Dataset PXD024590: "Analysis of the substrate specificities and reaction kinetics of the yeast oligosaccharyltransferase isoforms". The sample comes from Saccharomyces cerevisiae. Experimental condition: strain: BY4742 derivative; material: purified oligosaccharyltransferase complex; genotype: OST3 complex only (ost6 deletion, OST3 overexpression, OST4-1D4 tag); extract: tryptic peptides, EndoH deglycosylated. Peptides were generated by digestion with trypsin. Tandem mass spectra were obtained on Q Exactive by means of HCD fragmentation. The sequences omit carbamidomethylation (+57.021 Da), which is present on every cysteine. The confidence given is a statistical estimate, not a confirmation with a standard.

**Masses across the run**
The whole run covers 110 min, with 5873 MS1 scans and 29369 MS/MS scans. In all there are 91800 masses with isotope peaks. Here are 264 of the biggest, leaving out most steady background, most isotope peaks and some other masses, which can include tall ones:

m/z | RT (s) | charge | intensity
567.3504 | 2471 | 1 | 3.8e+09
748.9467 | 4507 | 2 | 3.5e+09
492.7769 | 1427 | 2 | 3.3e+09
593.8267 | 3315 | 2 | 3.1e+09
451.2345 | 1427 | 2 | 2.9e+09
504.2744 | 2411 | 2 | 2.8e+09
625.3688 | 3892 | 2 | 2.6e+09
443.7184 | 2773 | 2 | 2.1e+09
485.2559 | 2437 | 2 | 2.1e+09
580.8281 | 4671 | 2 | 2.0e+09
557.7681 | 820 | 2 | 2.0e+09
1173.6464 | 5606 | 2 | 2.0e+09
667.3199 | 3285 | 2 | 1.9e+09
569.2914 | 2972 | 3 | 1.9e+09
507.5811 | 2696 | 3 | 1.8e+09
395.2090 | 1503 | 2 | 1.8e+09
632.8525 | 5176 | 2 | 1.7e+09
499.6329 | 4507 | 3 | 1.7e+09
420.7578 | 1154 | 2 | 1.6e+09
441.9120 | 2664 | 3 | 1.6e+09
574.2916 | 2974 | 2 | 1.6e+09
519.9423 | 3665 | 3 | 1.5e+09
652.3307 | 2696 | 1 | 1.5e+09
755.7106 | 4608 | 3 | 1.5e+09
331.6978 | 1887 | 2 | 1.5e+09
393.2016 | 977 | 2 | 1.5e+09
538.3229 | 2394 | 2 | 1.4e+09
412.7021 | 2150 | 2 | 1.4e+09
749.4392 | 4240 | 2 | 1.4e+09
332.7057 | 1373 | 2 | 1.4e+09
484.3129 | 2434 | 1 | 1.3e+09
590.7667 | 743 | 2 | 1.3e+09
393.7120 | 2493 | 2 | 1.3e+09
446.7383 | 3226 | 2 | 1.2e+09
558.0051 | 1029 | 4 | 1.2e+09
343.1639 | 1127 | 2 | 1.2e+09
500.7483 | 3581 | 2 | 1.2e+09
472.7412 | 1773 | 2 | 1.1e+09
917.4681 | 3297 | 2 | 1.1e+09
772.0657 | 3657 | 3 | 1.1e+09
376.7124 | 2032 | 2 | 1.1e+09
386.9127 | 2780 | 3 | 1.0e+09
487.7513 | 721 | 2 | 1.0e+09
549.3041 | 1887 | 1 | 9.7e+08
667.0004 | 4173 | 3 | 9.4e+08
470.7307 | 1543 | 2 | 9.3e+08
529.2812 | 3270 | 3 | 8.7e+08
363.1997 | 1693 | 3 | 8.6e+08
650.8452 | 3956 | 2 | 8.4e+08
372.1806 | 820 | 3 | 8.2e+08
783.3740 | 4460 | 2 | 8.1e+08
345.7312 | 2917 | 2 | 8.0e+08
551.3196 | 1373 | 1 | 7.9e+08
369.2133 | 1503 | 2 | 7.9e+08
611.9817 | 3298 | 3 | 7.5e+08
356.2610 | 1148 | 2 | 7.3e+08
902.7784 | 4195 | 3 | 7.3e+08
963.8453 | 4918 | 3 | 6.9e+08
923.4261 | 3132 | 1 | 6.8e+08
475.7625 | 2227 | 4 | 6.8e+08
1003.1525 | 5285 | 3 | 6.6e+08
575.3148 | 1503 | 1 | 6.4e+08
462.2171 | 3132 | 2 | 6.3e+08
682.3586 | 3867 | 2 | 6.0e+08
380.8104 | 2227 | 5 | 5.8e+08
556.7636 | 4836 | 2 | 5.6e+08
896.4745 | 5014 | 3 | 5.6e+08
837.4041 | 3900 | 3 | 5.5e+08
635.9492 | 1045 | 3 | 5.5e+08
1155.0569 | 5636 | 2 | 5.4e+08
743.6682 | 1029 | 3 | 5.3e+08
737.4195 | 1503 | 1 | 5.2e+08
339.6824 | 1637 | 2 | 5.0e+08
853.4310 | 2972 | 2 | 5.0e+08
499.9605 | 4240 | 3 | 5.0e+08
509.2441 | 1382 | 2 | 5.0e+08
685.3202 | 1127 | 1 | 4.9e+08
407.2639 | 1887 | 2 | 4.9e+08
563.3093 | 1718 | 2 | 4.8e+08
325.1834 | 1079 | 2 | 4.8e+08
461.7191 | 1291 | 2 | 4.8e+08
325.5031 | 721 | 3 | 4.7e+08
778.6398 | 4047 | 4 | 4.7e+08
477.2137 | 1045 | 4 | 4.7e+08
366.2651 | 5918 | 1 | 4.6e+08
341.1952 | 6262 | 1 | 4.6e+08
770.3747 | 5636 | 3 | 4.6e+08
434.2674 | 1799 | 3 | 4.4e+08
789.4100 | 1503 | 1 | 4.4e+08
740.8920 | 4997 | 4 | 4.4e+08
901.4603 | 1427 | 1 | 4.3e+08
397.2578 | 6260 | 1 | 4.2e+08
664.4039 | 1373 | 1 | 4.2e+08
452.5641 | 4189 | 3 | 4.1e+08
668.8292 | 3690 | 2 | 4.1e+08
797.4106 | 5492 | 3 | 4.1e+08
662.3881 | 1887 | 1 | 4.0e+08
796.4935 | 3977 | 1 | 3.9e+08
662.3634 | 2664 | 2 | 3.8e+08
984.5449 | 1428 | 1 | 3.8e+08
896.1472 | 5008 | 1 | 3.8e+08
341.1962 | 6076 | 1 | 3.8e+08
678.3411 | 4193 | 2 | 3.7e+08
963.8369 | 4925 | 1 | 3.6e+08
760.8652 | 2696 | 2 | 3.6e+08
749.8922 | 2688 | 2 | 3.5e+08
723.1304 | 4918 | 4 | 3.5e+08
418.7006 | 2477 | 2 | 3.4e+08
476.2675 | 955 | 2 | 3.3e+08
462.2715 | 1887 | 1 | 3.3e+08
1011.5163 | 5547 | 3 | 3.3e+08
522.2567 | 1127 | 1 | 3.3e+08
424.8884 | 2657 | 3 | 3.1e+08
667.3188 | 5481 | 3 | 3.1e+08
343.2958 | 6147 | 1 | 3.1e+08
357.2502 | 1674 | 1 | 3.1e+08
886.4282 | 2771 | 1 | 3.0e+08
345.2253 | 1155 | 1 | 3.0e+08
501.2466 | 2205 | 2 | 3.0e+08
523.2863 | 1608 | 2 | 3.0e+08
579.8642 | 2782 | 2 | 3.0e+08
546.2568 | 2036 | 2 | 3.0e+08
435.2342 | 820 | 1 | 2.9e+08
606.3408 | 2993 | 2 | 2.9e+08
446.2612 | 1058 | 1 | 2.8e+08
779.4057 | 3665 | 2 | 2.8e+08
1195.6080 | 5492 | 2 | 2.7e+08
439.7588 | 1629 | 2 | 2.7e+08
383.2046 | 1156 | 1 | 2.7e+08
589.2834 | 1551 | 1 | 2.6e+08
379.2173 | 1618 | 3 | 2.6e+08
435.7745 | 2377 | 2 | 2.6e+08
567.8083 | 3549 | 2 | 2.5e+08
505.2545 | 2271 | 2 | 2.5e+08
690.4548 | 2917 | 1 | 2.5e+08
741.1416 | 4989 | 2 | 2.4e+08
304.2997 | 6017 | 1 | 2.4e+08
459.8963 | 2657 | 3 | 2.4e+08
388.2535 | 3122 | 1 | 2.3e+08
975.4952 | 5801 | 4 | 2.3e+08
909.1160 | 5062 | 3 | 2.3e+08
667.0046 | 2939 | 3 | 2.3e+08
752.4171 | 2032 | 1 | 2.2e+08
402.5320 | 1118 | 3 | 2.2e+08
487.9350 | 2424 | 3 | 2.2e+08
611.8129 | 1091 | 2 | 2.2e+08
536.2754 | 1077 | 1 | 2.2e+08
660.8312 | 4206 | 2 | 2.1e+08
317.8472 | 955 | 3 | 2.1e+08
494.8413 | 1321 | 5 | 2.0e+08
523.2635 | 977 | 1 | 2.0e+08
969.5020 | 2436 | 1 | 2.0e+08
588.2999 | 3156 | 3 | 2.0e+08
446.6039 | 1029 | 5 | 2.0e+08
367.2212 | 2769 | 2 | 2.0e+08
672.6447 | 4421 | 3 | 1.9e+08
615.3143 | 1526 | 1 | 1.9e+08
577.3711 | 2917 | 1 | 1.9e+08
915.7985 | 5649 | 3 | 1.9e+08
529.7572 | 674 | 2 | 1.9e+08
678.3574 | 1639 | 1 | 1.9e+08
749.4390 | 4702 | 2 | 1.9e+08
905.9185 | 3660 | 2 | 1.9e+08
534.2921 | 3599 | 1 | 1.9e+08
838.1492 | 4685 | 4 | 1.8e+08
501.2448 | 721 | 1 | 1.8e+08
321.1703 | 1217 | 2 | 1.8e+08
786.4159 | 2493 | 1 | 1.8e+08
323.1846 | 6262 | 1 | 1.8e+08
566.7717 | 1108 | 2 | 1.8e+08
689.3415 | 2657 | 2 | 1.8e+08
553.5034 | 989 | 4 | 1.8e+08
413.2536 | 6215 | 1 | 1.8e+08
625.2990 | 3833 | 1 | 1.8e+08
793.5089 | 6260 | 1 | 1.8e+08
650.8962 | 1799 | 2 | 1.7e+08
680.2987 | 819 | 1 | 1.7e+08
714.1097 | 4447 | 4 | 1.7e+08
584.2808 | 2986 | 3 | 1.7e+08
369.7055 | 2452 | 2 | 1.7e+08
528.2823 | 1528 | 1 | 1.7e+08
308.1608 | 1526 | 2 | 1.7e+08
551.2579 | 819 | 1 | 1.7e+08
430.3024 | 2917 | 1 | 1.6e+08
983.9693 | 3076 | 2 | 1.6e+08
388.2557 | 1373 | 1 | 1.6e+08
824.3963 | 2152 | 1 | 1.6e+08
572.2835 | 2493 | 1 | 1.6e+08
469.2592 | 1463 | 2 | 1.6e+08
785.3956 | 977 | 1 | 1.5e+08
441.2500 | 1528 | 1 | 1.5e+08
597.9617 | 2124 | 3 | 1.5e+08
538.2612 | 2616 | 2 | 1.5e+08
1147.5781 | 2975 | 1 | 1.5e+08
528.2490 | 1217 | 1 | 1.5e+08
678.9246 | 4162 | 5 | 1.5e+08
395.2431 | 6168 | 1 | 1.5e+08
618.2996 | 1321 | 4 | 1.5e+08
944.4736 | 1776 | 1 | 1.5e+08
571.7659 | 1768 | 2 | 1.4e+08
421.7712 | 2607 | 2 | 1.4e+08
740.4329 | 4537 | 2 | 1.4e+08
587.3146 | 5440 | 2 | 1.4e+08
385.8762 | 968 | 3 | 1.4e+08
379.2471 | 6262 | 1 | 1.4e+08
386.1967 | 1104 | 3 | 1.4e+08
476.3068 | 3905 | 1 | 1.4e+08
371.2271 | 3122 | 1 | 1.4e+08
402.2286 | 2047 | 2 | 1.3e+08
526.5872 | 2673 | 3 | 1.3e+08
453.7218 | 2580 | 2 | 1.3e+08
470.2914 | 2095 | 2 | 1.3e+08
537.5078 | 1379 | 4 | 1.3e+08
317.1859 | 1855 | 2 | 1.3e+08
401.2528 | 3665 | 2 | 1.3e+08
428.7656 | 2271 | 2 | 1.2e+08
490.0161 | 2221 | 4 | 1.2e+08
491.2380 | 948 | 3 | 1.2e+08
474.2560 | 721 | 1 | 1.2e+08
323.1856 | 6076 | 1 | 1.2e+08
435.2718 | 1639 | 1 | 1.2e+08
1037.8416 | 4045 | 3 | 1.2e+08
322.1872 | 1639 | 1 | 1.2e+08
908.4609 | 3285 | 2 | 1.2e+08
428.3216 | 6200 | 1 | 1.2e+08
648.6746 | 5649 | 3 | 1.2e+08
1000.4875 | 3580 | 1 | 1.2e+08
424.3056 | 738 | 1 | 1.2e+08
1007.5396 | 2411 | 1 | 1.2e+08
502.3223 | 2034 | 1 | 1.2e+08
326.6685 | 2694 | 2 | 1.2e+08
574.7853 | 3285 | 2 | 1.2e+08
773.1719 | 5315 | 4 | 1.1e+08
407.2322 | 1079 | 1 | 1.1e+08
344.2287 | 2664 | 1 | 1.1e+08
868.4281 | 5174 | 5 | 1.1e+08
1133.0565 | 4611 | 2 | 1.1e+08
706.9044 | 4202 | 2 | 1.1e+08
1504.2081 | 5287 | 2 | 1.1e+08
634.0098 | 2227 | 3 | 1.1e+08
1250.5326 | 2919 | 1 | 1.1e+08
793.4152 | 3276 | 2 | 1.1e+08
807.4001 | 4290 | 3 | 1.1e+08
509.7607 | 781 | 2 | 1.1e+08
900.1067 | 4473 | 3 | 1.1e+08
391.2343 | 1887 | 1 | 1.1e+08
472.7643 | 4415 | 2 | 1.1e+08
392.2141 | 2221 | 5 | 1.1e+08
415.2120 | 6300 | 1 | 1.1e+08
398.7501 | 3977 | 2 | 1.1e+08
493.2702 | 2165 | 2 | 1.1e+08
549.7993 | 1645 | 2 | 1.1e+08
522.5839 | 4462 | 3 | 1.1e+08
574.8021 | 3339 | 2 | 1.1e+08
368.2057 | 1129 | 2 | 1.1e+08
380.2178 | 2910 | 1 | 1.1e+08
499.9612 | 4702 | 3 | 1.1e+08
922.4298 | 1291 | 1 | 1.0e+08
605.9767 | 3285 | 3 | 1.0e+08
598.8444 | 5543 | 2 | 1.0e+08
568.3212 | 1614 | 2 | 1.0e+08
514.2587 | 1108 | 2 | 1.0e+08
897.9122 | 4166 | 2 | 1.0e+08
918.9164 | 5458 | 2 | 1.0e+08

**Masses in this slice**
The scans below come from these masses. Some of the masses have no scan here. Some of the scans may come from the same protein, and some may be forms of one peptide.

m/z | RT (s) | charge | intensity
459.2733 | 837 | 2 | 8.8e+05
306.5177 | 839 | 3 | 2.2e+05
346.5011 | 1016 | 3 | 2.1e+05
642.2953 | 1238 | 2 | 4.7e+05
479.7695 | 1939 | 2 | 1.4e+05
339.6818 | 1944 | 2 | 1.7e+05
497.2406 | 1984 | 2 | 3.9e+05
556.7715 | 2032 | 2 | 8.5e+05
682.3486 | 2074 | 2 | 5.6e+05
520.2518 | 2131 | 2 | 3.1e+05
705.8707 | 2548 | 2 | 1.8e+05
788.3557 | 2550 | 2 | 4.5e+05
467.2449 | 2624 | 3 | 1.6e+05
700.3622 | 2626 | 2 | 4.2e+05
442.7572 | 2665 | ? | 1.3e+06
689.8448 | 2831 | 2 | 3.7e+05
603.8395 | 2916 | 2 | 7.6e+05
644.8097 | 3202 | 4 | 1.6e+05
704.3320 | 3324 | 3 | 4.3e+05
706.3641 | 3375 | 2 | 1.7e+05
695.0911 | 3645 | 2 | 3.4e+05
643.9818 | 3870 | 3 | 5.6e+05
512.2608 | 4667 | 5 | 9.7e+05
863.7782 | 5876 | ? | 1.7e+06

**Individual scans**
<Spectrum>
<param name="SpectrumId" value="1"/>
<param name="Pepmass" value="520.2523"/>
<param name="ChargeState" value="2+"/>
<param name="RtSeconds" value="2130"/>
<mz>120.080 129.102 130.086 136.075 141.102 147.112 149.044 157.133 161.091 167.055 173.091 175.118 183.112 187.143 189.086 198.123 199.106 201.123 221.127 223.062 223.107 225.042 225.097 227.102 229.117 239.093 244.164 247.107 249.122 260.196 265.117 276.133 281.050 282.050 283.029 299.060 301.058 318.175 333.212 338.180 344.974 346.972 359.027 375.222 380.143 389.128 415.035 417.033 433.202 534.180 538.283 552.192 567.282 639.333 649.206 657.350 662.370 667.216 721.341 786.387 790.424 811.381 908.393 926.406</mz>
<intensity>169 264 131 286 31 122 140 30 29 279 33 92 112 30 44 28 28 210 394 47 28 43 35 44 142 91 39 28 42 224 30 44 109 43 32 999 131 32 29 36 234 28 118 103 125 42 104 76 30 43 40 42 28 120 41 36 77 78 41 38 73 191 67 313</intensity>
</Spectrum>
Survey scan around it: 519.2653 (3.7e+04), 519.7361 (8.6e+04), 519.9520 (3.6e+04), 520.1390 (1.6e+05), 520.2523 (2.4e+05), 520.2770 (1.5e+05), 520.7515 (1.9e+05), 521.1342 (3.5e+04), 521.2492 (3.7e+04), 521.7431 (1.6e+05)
Candidates:
- IDGDTYDLK: 99%
Explained peaks:
  129.102 y(1)-H2O
  130.086 y(1)-NH3
  136.075 immonium Y
  147.112 y(1)
  201.123 a(2)
  229.117 b(2)
  260.196 y(2)
  375.222 y(3)
  380.143 internal DTY
  389.128 internal DGDT
  538.283 y(4)
  639.333 y(5)
  811.381 y(7)
  908.393 y(8)-H2O
  926.406 y(8)

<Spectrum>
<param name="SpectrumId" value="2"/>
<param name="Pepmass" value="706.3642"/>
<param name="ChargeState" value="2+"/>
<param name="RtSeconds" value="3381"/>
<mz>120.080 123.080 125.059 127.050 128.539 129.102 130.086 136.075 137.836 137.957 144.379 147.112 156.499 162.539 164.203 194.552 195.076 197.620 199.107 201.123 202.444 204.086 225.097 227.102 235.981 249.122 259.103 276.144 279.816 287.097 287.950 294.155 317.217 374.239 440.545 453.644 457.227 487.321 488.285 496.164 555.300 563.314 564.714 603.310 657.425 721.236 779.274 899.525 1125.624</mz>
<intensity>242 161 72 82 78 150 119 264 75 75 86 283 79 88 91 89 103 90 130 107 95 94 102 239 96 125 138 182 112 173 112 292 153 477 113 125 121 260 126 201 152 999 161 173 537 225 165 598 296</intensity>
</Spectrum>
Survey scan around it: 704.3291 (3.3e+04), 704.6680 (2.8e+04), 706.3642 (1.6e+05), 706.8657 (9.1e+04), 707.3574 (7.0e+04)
Candidates:
- N[+0.9840]GNPENQGIIGGIK: 80%
- NGN[+0.9840]PENQGIIGGIK: 10%
Explained peaks (best match):
  129.102 y(1)-H2O
  130.086 y(1)-NH3
  147.112 y(1)
  199.107 internal PE-CO
  227.102 internal PE
  259.103 a(3)
  287.097 b(3)
  317.217 y(3)
  374.239 y(4)
  487.321 y(5)
  496.164 b(5)-NH3
  563.314 y(11)++
  657.425 y(7)
  899.525 y(9)
  1125.624 y(11)

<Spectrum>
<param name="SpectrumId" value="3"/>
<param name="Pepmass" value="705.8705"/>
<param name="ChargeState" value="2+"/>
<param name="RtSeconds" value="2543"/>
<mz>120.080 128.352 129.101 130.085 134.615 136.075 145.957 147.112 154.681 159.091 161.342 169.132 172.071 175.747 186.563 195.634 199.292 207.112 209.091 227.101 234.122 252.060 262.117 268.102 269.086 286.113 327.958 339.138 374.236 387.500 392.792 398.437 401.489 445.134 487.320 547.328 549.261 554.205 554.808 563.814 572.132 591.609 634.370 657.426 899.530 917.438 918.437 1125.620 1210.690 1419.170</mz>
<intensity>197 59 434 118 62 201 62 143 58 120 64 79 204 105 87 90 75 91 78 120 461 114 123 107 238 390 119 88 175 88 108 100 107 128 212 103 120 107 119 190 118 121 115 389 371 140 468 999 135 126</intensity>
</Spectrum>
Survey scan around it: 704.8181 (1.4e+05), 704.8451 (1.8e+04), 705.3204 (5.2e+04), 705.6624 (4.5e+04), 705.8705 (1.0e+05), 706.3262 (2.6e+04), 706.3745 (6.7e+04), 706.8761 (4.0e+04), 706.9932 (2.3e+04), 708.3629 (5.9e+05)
Candidates:
- NGNPENQGIIGGIK: 99%
Explained peaks:
  129.101 y(1)-H2O
  130.085 y(1)-NH3
  147.112 y(1)
  172.071 b(2)
  209.091 internal PE-H2O
  227.101 internal PE
  268.102 b(3)-H2O
  269.086 b(3)-NH3
  286.113 b(3)
  374.236 y(4)
  487.320 y(5)
  657.426 y(7)
  899.530 y(9)
  1125.620 y(11)

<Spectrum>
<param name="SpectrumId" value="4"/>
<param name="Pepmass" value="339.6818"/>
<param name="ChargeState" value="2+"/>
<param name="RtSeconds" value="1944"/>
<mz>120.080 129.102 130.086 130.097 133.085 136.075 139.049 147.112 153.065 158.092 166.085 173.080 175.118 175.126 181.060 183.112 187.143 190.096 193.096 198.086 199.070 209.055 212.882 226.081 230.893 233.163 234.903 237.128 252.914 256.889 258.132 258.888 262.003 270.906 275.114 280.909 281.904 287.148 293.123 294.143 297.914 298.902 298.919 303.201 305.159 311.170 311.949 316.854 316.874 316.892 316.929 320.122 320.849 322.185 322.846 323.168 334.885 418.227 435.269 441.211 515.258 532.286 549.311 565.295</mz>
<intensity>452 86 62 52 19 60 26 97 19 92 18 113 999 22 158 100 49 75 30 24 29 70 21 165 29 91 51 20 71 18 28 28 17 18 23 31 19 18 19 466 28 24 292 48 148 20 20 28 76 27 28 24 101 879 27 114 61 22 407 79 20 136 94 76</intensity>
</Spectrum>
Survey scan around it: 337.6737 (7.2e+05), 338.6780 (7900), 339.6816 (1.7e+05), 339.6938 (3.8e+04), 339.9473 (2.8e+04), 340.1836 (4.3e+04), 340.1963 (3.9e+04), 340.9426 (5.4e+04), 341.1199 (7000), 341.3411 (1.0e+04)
Candidates: not identified

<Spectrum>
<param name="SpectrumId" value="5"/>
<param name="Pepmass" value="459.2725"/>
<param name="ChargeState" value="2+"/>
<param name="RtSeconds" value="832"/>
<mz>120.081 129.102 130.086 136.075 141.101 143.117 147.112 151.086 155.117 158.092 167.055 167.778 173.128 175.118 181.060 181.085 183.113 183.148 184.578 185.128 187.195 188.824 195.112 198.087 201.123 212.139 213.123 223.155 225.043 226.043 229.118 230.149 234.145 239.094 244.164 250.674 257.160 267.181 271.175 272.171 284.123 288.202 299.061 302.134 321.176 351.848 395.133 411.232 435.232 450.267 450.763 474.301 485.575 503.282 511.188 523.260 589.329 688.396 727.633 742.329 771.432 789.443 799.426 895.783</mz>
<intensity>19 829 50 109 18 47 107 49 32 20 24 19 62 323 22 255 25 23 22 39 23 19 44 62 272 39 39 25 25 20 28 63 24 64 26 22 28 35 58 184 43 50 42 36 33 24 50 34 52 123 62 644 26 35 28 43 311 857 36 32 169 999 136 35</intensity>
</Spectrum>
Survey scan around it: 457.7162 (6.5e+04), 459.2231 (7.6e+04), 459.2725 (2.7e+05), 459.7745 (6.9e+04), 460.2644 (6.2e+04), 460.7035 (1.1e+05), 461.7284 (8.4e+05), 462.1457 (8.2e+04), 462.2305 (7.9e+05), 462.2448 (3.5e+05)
Candidates:
- KTVDSVIR: 99%
Explained peaks:
  158.092 y(1)-NH3
  173.128 internal TV-CO
  175.118 y(1)
  183.113 internal TV-H2O
  201.123 internal TV
  212.139 b(2)-H2O
  213.123 b(2)-NH3
  230.149 b(2)
  271.175 y(2)-NH3
  284.123 internal VDS-H2O
  288.202 y(2)
  302.134 internal VDS
  450.267 precursor-H2O++
  450.763 precursor-NH3++
  474.301 y(4)
  589.329 y(5)
  688.396 y(6)
  771.432 y(7)-H2O
  789.443 y(7)

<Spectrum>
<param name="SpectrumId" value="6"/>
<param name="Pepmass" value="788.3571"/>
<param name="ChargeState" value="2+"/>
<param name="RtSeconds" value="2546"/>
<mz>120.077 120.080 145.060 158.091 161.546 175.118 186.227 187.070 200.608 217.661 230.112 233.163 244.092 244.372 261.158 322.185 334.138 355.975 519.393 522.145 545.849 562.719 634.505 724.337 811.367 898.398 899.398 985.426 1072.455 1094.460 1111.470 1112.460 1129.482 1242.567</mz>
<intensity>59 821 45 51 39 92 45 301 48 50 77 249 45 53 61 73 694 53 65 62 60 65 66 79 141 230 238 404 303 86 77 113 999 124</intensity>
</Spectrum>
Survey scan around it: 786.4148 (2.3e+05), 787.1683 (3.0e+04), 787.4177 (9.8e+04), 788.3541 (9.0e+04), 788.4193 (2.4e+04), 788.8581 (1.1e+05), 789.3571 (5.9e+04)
Candidates:
- GEFLGSSSSNNSSFR: 99%
Explained peaks:
  120.080 immonium F
  145.060 internal GS
  158.091 y(1)-NH3
  175.118 y(1)
  187.070 b(2)
  233.163 internal FL-CO
  261.158 internal FL
  322.185 y(2)
  334.138 b(3)
  724.337 y(6)
  811.367 y(7)
  898.398 y(8)
  899.398 y(8) iso1
  985.426 y(9)
  1072.455 y(10)
  1111.470 y(11)-H2O
  1112.460 y(11)-NH3
  1129.482 y(11)
  1242.567 y(12)

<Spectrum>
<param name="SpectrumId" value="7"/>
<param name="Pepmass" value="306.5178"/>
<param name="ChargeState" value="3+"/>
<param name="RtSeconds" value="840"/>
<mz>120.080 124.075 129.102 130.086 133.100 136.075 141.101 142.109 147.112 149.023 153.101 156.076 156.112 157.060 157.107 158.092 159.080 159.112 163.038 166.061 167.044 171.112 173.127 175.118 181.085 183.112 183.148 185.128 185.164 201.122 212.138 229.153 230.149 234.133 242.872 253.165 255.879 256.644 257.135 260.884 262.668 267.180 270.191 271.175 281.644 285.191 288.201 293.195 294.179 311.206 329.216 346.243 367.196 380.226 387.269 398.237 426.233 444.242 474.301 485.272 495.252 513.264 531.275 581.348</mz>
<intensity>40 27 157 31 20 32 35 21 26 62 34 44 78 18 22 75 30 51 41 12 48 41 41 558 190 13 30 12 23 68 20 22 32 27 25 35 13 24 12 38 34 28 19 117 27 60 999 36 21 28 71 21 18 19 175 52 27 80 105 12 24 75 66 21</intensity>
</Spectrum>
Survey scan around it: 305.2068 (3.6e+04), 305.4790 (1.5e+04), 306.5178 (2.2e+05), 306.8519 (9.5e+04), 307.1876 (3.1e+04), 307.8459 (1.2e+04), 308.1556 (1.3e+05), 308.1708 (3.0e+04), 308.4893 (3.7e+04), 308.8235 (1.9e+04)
Same neutral mass as scan 5, at another charge and at about the same time. The peaks in common include scan 5's b(2), y(1), y(2) and y(4).
Candidates:
- KTVDSVIR: 99%
Explained peaks:
  157.107 y(1)-H2O
  158.092 y(1)-NH3
  173.127 internal TV-CO
  175.118 y(1)
  183.112 internal TV-H2O
  201.122 internal TV
  212.138 b(2)-H2O
  230.149 b(2)
  257.135 b(5)-H2O++
  270.191 y(2)-H2O
  271.175 y(2)-NH3
  288.201 y(2)
  311.206 b(3)-H2O
  329.216 b(3)
  387.269 y(3)
  426.233 b(4)-H2O
  444.242 b(4)
  474.301 y(4)
  513.264 b(5)-H2O
  531.275 b(5)

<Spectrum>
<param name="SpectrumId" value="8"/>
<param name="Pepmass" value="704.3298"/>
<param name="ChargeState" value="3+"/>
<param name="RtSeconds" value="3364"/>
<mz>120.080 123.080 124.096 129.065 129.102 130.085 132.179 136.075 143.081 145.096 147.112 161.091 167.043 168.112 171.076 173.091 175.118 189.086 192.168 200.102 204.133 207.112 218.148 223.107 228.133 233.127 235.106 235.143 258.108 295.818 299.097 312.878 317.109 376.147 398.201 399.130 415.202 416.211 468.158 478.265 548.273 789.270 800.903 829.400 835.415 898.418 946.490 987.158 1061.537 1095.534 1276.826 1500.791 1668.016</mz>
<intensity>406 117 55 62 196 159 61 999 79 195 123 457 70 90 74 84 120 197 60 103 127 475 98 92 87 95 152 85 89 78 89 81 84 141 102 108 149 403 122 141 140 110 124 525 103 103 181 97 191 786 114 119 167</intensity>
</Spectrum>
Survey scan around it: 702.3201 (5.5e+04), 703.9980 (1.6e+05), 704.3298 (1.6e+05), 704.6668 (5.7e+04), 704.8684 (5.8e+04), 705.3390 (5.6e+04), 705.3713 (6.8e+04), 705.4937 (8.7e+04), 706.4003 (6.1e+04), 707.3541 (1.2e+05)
Candidates:
- TSSFNDSYLPYDKNPYAK selected as M+1: 85%
- TSSFN[+0.9840]DSYLPYDKNPYAK: 5%
Explained peaks (best match):
  120.080 immonium F
  129.102 y(1)-H2O
  130.085 y(1)-NH3
  136.075 immonium Y
  147.112 y(1)
  161.091 a(2)
  171.076 b(2)-H2O
  189.086 b(2)
  207.112 internal SF-CO
  218.148 y(2)
  235.106 internal SF
  258.108 b(3)-H2O
  299.097 internal NDS-H2O
  317.109 internal NDS
  376.147 internal PYD
  478.265 y(4)
  548.273 y(9)++
  835.415 y(7)
  1095.534 y(9)

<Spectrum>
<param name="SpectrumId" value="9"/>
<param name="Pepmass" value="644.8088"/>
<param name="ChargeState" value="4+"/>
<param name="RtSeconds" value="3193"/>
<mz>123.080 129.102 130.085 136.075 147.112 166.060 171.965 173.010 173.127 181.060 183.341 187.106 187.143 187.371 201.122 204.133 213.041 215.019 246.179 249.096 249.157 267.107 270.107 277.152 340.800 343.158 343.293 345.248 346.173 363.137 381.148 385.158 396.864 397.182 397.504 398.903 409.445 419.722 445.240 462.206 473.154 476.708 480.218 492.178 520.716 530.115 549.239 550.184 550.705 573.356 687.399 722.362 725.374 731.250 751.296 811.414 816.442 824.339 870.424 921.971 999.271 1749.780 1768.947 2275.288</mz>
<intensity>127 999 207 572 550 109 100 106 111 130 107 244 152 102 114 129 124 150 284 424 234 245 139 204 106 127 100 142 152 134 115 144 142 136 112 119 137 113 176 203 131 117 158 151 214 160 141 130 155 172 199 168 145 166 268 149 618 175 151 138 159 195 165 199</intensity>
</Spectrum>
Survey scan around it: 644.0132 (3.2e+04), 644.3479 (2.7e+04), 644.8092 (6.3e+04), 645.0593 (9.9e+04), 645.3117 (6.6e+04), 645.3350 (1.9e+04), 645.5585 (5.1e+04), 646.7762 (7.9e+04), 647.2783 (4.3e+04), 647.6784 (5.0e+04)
Candidates:
- EHNVSDSADTAYKNDIENIDVVK: 99%
Explained peaks:
  129.102 y(1)-H2O
  130.085 y(1)-NH3
  136.075 immonium Y
  147.112 y(1)
  173.127 y(3)++
  187.106 internal VS
  246.179 y(2)
  249.096 b(2)-H2O
  267.107 b(2)
  343.158 internal NDI
  345.248 y(3)
  363.137 b(3)-H2O
  381.148 b(3)
  385.158 b(7)++
  462.206 b(4)-H2O
  480.218 b(4)
  549.239 b(5)-H2O
  573.356 y(5)
  687.399 y(6)
  725.374 y(12)++
  751.296 b(7)-H2O
  811.414 y(14)++
  816.442 y(7)
  824.339 b(15)++

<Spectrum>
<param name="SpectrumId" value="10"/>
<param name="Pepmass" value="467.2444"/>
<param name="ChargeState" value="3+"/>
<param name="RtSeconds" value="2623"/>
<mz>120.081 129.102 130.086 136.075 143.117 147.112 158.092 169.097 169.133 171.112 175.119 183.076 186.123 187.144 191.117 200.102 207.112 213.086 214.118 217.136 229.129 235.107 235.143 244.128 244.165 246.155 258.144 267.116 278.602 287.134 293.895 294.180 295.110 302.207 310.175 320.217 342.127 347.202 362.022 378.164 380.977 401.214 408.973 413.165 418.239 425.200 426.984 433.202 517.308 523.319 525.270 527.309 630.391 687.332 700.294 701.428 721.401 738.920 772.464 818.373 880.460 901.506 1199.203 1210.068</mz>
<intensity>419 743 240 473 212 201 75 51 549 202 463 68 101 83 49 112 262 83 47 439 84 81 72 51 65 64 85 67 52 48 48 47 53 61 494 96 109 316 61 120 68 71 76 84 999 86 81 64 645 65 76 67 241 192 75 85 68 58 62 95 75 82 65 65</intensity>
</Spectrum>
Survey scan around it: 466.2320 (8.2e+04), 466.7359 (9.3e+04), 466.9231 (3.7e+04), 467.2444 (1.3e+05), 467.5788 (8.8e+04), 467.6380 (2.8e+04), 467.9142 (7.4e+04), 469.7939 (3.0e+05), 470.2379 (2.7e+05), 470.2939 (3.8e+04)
Candidates:
- AQSPDEAALVATAR: 99%
Explained peaks:
  158.092 y(1)-NH3
  175.119 y(1)
  183.076 b(2)-NH3
  200.102 b(2)
  229.129 y(2)-NH3
  244.128 internal ATA
  246.155 y(2)
  287.134 b(3)
  342.127 internal PDE
  347.202 y(3)
  401.214 y(4)-NH3
  413.165 internal PDEA
  418.239 y(4)
  517.308 y(5)
  630.391 y(6)
  701.428 y(7)
  772.464 y(8)
  901.506 y(9)

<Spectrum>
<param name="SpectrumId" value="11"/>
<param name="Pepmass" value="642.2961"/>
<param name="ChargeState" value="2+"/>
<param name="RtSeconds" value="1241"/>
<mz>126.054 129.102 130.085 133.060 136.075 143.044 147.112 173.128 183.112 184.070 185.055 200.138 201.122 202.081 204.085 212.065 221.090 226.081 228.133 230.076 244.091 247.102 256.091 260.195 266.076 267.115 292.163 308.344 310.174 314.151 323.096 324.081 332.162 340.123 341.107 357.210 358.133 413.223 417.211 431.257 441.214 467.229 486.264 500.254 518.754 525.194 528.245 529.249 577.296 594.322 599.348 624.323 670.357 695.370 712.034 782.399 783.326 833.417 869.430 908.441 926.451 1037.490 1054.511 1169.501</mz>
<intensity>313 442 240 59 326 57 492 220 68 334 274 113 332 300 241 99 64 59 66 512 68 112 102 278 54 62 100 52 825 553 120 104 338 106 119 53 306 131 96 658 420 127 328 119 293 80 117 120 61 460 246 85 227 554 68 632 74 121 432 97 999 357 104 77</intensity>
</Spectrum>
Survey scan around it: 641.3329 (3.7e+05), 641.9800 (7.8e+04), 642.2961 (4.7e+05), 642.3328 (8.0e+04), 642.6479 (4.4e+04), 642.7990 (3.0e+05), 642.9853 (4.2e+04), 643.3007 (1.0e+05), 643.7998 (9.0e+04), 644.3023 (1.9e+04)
Candidates:
- NDQGSSTYGNLK: 99%
Explained peaks:
  129.102 y(1)-H2O
  130.085 y(1)-NH3
  136.075 immonium Y
  147.112 y(1)
  200.138 internal NL-CO
  202.081 a(2)
  212.065 b(2)-H2O
  221.090 internal YG
  228.133 internal NL
  230.076 b(2)
  244.091 internal DQ
  260.195 y(2)
  340.123 b(3)-H2O
  341.107 b(3)-NH3
  357.210 y(3)-NH3
  358.133 b(3)
  431.257 y(4)
  518.754 y(10)-H2O++
  577.296 y(5)-NH3
  594.322 y(5)
  695.370 y(6)
  782.399 y(7)
  869.430 y(8)
  908.441 y(9)-H2O
  926.451 y(9)
  1037.490 y(10)-NH3
  1054.511 y(10)

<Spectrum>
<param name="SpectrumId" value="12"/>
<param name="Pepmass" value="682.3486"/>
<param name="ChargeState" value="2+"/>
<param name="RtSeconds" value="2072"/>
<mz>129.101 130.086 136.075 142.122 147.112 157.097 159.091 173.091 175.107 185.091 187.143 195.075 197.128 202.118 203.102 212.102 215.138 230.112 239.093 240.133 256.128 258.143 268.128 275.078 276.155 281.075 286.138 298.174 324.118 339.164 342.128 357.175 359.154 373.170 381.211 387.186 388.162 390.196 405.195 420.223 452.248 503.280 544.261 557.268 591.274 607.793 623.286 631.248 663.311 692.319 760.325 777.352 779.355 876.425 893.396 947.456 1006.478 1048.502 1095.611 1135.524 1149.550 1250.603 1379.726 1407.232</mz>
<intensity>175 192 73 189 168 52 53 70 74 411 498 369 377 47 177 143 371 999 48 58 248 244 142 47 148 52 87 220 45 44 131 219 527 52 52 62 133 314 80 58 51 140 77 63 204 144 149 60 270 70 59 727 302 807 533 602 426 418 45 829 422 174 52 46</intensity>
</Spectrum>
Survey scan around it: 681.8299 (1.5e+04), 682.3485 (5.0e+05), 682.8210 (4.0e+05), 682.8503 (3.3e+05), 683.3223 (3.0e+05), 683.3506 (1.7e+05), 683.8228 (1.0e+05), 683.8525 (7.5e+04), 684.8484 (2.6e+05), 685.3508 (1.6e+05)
Candidates:
- ITTTAVNCLNEK: 99%
Explained peaks:
  129.101 y(1)-H2O
  130.086 y(1)-NH3
  147.112 y(1)
  173.091 internal TA
  175.107 internal TT-CO
  185.091 internal TT-H2O
  187.143 a(2)
  197.128 b(2)-H2O
  203.102 internal TT
  215.138 b(2)
  258.143 y(2)-H2O
  275.078 internal NC
  276.155 y(2)
  298.174 b(3)-H2O
  339.164 internal LNE-H2O
  357.175 internal LNE
  373.170 y(3)-NH3
  388.162 internal NCL
  390.196 y(3)
  503.280 y(4)
  663.311 y(5)
  760.325 y(6)-NH3
  777.352 y(6)
  876.425 y(7)
  947.456 y(8)
  1048.502 y(9)
  1149.550 y(10)
  1250.603 y(11)

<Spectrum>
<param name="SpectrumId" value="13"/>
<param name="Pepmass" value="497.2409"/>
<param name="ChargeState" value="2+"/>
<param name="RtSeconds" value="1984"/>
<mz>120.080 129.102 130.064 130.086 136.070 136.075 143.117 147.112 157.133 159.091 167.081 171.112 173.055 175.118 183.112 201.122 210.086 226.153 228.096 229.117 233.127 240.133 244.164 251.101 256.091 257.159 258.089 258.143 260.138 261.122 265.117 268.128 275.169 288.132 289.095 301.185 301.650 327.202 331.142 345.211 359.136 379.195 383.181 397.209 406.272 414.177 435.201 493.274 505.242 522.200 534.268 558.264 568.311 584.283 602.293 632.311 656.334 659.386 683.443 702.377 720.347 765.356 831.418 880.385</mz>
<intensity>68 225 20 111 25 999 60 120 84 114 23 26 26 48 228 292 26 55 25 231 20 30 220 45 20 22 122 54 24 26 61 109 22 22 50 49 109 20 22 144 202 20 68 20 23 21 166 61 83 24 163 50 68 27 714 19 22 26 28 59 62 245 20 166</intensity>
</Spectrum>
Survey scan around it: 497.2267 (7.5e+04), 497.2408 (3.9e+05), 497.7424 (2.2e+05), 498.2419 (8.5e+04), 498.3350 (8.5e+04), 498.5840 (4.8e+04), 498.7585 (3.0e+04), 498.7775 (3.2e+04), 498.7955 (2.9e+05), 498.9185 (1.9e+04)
Candidates:
- LDYPCTPK: 99%
Explained peaks:
  129.102 y(1)-H2O
  130.086 y(1)-NH3
  136.075 immonium Y
  147.112 y(1)
  201.122 a(2)
  226.153 y(2)-H2O
  229.117 b(2)
  233.127 internal YP-CO
  244.164 y(2)
  258.089 internal PC
  261.122 internal YP
  301.650 y(5)++
  327.202 y(3)-H2O
  345.211 y(3)
  359.136 internal PCT
  383.181 y(6)++
  505.242 y(4)
  522.200 internal YPCT
  584.283 y(5)-H2O
  602.293 y(5)
  765.356 y(6)
  880.385 y(7)

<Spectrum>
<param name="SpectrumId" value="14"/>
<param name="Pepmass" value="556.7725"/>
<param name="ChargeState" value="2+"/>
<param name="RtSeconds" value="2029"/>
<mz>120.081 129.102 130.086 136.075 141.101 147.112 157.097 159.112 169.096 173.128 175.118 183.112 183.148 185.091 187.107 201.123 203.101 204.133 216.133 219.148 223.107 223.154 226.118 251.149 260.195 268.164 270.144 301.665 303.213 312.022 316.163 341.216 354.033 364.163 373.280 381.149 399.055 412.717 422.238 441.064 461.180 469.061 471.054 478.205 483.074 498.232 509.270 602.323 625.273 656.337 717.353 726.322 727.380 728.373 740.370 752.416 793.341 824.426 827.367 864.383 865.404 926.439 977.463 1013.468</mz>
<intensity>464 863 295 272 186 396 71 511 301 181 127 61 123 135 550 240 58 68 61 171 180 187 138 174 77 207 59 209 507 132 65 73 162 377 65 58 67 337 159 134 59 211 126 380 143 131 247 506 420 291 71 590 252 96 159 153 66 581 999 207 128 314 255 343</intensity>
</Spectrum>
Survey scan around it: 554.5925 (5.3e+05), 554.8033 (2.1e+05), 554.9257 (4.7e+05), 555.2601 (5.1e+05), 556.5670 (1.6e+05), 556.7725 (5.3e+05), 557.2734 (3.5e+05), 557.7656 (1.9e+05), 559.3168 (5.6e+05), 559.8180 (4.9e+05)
Candidates:
- VSVTTFNCGK: 99%
Explained peaks:
  120.081 immonium F
  129.102 y(1)-H2O
  130.086 y(1)-NH3
  147.112 y(1)
  159.112 a(2)
  169.096 b(2)-H2O
  173.128 internal VT-CO
  183.112 internal VT-H2O
  185.091 internal TT-H2O
  187.107 b(2)
  201.123 internal VT
  203.101 internal TT
  204.133 y(2)
  268.164 b(3)-H2O
  364.163 y(3)
  461.180 y(4)-NH3
  478.205 y(4)
  498.232 y(9)-H2O++
  625.273 y(5)
  726.322 y(6)
  827.367 y(7)
  926.439 y(8)
  1013.468 y(9)

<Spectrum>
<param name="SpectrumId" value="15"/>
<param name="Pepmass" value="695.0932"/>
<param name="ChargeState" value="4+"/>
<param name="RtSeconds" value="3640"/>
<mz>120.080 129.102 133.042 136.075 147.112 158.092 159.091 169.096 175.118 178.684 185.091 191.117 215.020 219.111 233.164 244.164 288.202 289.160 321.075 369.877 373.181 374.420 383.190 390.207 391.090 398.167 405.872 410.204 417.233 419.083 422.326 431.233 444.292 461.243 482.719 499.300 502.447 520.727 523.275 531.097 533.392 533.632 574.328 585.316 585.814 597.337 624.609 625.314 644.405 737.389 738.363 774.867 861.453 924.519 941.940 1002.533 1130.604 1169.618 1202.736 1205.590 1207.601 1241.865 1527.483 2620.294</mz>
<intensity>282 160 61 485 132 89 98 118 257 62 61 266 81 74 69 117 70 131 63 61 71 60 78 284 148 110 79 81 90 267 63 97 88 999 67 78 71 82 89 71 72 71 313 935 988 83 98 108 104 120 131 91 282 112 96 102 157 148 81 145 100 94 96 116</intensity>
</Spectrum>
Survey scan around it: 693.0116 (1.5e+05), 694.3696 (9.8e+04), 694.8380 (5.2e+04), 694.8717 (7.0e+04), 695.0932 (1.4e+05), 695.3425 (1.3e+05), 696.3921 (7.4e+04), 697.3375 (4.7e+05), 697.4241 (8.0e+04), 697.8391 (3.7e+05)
Candidates:
- LNAHTGPGLCLNWHPNQEYIATGGR selected as M+1: 90%
Explained peaks:
  133.042 immonium C(cam)
  136.075 immonium Y
  158.092 y(1)-NH3
  159.091 immonium W
  175.118 y(1)
  289.160 y(3)
  373.181 y(4)-NH3
  390.207 y(4)
  431.233 b(9)++
  461.243 y(5)
  574.328 y(6)
  737.389 y(7)
  861.453 b(9)
  1205.590 y(11)

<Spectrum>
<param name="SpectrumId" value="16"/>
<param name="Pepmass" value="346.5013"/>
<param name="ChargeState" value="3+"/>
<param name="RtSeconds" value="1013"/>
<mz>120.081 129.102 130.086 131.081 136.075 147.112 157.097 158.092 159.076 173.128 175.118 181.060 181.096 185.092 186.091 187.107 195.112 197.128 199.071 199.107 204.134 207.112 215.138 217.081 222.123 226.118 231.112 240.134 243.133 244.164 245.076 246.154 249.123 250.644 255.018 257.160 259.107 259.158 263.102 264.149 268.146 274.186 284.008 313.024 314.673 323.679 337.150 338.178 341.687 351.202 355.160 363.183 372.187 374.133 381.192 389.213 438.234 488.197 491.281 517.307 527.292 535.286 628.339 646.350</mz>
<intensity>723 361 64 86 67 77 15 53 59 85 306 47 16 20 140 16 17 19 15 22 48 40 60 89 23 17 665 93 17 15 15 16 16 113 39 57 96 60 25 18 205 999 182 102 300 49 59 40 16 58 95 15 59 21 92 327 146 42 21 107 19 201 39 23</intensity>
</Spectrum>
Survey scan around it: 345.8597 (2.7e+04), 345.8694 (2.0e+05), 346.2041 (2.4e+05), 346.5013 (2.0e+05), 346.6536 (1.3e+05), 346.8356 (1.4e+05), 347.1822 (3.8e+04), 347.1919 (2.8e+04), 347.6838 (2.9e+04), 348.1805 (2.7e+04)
Candidates:
- EFDEKDVR: 99%
Explained peaks:
  120.081 immonium F
  158.092 y(1)-NH3
  175.118 y(1)
  195.112 y(3)++
  217.081 internal DE-CO
  245.076 internal DE
  249.123 a(2)
  250.644 y(4)-NH3++
  257.160 y(2)-NH3
  259.107 b(2)-H2O
  259.158 y(4)++
  263.102 internal FD
  274.186 y(2)
  314.673 y(5)-H2O++
  323.679 y(5)++
  372.187 y(3)-NH3
  374.133 b(3)-H2O
  381.192 y(6)++
  389.213 y(3)
  488.197 internal DEKD
  517.307 y(4)
  628.339 y(5)-H2O
  646.350 y(5)

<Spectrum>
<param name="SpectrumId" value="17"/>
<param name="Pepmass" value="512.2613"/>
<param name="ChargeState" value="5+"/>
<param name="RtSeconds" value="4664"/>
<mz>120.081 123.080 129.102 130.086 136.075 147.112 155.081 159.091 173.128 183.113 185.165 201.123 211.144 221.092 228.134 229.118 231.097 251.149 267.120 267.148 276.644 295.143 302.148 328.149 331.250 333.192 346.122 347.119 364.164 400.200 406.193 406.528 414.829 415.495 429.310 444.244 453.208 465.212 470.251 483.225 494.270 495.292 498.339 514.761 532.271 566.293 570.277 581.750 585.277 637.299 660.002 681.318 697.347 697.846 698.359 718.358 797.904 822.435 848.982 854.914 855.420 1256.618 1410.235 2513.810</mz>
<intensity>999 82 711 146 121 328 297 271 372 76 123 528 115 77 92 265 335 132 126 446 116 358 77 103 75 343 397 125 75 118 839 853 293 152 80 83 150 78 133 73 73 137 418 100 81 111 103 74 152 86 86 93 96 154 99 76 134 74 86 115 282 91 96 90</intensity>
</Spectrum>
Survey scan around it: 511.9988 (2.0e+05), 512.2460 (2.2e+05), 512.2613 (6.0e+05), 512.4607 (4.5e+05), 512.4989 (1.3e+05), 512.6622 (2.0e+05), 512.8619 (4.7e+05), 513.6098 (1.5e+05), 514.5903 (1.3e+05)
Candidates:
- FFSTPGVIDSLHLDSDKIDHWK: 99%
Explained peaks:
  120.081 immonium F
  129.102 y(1)-H2O
  130.086 y(1)-NH3
  147.112 y(1)
  159.091 immonium W
  267.148 a(2)
  295.143 b(2)
  333.192 y(2)
  364.164 b(3)-H2O
  444.244 internal SDKI
  453.208 internal DSLH
  465.212 b(4)-H2O
  470.251 y(3)
  483.225 b(4)
  494.270 internal KIDH
  514.761 y(8)++
  570.277 y(14)+++
  585.277 y(4)
  637.299 b(6)
  660.002 y(17)+++
  697.347 y(11)++
  697.846 y(11)++ iso1
  698.359 y(5)
  718.358 b(7)-H2O
  854.914 y(14)++
  1256.618 y(10)

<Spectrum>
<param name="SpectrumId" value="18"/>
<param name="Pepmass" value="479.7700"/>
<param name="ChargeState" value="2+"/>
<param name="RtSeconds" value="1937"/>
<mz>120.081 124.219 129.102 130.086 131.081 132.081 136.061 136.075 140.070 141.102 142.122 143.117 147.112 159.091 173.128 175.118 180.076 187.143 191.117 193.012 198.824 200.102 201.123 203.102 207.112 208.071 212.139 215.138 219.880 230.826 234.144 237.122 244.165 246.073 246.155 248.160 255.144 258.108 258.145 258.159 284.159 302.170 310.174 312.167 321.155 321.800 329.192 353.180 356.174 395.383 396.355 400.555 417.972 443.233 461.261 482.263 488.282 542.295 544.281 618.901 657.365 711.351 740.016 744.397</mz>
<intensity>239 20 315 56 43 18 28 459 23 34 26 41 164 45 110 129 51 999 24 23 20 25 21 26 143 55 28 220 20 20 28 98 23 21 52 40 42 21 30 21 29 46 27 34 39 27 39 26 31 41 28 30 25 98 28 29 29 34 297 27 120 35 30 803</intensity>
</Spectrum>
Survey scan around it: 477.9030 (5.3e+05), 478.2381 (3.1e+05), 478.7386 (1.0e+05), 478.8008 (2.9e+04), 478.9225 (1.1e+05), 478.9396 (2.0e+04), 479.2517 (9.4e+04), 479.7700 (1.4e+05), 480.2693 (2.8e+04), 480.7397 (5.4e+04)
Candidates:
- TLSLTNGPR: 99%
Explained peaks:
  173.128 internal LS-CO
  175.118 y(1)
  187.143 a(2)
  201.123 internal LS
  215.138 b(2)
  255.144 y(2)-NH3
  284.159 b(3)-H2O
  302.170 b(3)
  312.167 y(3)-NH3
  329.192 y(3)
  443.233 y(4)
  544.281 y(5)
  657.365 y(6)
  744.397 y(7)

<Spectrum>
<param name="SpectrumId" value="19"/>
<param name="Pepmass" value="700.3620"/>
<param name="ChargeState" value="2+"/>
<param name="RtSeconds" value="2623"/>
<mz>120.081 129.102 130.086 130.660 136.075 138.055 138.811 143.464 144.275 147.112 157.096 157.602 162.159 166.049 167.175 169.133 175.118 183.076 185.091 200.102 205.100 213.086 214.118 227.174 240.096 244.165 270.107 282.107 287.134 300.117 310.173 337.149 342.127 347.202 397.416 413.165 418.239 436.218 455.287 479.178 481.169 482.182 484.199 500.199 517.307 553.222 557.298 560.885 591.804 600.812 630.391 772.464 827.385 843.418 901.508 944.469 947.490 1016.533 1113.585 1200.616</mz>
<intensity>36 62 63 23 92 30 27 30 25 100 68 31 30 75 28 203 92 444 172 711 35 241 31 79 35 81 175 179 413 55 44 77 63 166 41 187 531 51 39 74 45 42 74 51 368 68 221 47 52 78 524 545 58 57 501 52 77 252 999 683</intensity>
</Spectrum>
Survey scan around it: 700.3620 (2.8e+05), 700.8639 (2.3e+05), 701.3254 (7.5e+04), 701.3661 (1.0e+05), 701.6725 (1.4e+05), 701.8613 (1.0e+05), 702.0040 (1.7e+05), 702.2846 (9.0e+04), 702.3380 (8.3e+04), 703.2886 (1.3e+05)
The same neutral mass as scan 10, in a different charge state and at about the same time. The peaks in common include that scan's b(3), y(1), y(3), y(4), y(5), y(6), y(8) and y(9).
Candidates:
- AQSPDEAALVATAR: 99%
Explained peaks:
  157.096 internal SP-CO
  175.118 y(1)
  183.076 b(2)-NH3
  185.091 internal SP
  200.102 b(2)
  213.086 internal PD
  270.107 b(3)-NH3
  282.107 internal SPD-H2O
  287.134 b(3)
  300.117 internal SPD
  342.127 internal PDE
  347.202 y(3)
  413.165 internal PDEA
  418.239 y(4)
  482.182 b(5)-NH3
  484.199 internal PDEAA
  517.307 y(5)
  557.298 y(11)++
  591.804 y(12)-H2O++
  600.812 y(12)++
  630.391 y(6)
  772.464 y(8)
  901.508 y(9)
  1016.533 y(10)
  1113.585 y(11)
  1200.616 y(12)

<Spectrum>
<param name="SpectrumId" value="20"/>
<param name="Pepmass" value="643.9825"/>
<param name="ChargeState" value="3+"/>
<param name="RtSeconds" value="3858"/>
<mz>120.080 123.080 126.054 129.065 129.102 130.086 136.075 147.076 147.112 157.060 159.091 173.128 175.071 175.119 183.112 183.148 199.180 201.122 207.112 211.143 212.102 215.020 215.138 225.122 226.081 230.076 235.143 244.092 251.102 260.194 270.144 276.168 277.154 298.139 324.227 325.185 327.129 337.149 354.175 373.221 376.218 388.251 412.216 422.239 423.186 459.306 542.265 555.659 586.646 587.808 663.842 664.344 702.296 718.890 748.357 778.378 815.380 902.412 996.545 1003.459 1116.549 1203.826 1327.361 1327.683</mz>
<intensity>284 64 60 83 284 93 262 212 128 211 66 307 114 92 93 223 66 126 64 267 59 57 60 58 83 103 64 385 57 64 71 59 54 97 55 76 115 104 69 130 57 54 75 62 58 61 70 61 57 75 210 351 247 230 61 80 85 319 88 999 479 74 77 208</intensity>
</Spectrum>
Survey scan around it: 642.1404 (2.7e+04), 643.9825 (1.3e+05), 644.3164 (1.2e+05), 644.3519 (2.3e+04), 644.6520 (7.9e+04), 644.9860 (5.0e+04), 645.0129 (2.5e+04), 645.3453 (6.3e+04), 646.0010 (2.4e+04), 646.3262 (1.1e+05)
Candidates:
- SSSIDNPLITSLCEHTR: 99%
Explained peaks:
  147.076 a(2)
  157.060 b(2)-H2O
  175.071 b(2)
  175.119 y(1)
  244.092 b(3)-H2O
  276.168 y(2)
  324.227 internal PLI
  325.185 internal NPL
  327.129 internal DNP
  542.265 y(4)
  663.842 y(11)++
  702.296 y(5)
  778.378 y(13)++
  815.380 y(6)
  902.412 y(7)
  1003.459 y(8)
  1116.549 y(9)

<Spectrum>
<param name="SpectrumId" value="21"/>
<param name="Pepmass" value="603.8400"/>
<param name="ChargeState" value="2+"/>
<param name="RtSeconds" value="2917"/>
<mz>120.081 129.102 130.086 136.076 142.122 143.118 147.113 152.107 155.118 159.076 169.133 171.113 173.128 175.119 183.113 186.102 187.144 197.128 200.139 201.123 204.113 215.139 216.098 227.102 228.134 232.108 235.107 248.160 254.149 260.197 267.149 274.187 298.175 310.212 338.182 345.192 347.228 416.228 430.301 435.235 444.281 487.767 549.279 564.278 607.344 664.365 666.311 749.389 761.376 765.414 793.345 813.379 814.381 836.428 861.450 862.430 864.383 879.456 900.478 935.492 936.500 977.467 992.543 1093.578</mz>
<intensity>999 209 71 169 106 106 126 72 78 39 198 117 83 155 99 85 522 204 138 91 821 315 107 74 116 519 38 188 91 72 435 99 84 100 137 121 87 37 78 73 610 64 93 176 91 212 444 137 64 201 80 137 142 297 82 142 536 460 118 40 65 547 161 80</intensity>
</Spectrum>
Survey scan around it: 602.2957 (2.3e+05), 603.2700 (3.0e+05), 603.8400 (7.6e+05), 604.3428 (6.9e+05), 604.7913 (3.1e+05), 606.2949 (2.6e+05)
Candidates:
- LTINTGYPVTK: 99%
Explained peaks:
  129.102 y(1)-H2O
  130.086 y(1)-NH3
  136.076 immonium Y
  147.113 y(1)
  187.144 a(2)
  197.128 b(2)-H2O
  215.139 b(2)
  248.160 y(2)
  298.175 internal PVT
  310.212 b(3)-H2O
  347.228 y(3)
  444.281 y(4)
  487.767 y(9)-H2O++
  607.344 y(5)
  664.365 y(6)
  765.414 y(7)
  861.450 y(8)-H2O
  862.430 y(8)-NH3
  879.456 y(8)
  992.543 y(9)
  1093.578 y(10)

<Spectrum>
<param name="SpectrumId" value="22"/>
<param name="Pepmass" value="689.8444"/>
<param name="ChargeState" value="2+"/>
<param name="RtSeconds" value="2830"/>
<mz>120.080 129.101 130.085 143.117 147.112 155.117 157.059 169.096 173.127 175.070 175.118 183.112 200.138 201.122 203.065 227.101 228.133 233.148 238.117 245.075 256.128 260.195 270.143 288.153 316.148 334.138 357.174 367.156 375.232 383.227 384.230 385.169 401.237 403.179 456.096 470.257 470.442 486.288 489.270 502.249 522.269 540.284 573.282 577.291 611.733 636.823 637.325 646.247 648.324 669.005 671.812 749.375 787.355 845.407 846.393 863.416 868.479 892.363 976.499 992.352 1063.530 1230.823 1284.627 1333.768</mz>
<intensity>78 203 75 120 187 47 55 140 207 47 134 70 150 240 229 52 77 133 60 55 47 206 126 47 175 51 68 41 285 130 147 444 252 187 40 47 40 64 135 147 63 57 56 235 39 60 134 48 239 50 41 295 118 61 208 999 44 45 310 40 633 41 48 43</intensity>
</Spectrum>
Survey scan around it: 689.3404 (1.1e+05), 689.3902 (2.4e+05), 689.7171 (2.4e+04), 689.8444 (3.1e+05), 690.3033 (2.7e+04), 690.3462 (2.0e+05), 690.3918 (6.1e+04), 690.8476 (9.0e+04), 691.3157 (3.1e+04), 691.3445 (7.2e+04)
Candidates:
- SDISINTASDSIR: 99%
Explained peaks:
  173.127 internal IS-CO
  175.070 a(2)
  175.118 y(1)
  183.112 internal IS-H2O
  200.138 internal IN-CO
  201.122 internal IS
  203.065 b(2)
  228.133 internal IN
  288.153 a(3)
  316.148 b(3)
  375.232 y(3)
  385.169 b(4)-H2O
  403.179 b(4)
  577.291 y(5)
  637.325 y(12)-H2O++
  648.324 y(6)
  749.375 y(7)
  845.407 y(8)-H2O
  846.393 y(8)-NH3
  863.416 y(8)
  976.499 y(9)
  1063.530 y(10)

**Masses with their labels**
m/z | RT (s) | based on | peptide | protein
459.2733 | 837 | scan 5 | KTVDSVIR | EMC1
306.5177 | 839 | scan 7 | KTVDSVIR | EMC1
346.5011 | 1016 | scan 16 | EFDEKDVR | RTC1
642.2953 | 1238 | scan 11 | NDQGSSTYGNLK | RTC1
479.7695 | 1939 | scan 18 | TLSLTNGPR | YMR124W
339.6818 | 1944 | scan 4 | unassigned | -
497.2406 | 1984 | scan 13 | LDYPCTPK | DNF1 (or a close relative)
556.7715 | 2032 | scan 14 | VSVTTFNCGK | INP54
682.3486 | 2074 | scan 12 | ITTTAVNCLNEK | INP54
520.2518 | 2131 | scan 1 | IDGDTYDLK | KEX1
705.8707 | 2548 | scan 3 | NGNPENQGIIGGIK | RTC1
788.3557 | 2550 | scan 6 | GEFLGSSSSNNSSFR | RTC1
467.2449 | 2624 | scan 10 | AQSPDEAALVATAR | DNF1
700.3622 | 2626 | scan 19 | AQSPDEAALVATAR | DNF1
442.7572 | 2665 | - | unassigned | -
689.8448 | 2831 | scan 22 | SDISINTASDSIR | RTC1
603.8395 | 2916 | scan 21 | LTINTGYPVTK | RTC1
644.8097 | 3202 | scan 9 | EHNVSDSADTAYKNDIENIDVVK | RTC1
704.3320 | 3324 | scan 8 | TSSFNDSYLPYDKNPYAK selected as M+1 | RTC1
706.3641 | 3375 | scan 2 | N[+0.9840]GNPENQGIIGGIK (uncertain) | RTC1
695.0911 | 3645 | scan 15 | LNAHTGPGLCLNWHPNQEYIATGGR selected as M+1 | RTC1
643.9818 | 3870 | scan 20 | SSSIDNPLITSLCEHTR | RTC1
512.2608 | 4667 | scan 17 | FFSTPGVIDSLHLDSDKIDHWK | KEX1
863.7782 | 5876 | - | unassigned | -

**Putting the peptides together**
- Scans 1 and 17: 2 peptides of Pheromone-processing carboxypeptidase KEX1 (KEX1, P09620). These scans cover residues 220-228 and 344-365 of its 729 residues.
- Scans 2, 3, 6, 8, 9, 11, 15, 16, 20, 21 and 22: 10 peptides of Restriction of telomere capping protein 1 (RTC1, Q08281). These scans cover residues 31-45, 84-101, 243-259, 299-311, 325-336, 365-389, 436-446, 581-594, 714-736 and 806-813 of its 1341 residues.
- Scans 10, 13 and 19: 2 peptides of Phospholipid-transporting ATPase DNF1 (DNF1, P32660). These scans cover residues 643-650 and 796-809 of its 1571 residues. 1 of the peptides could also come from a close relative.
- Scans 12 and 14: 2 peptides of Phosphatidylinositol 4,5-bisphosphate 5-phosphatase INP54 (INP54, Q08227). These scans cover residues 8-17 and 74-85 of its 384 residues.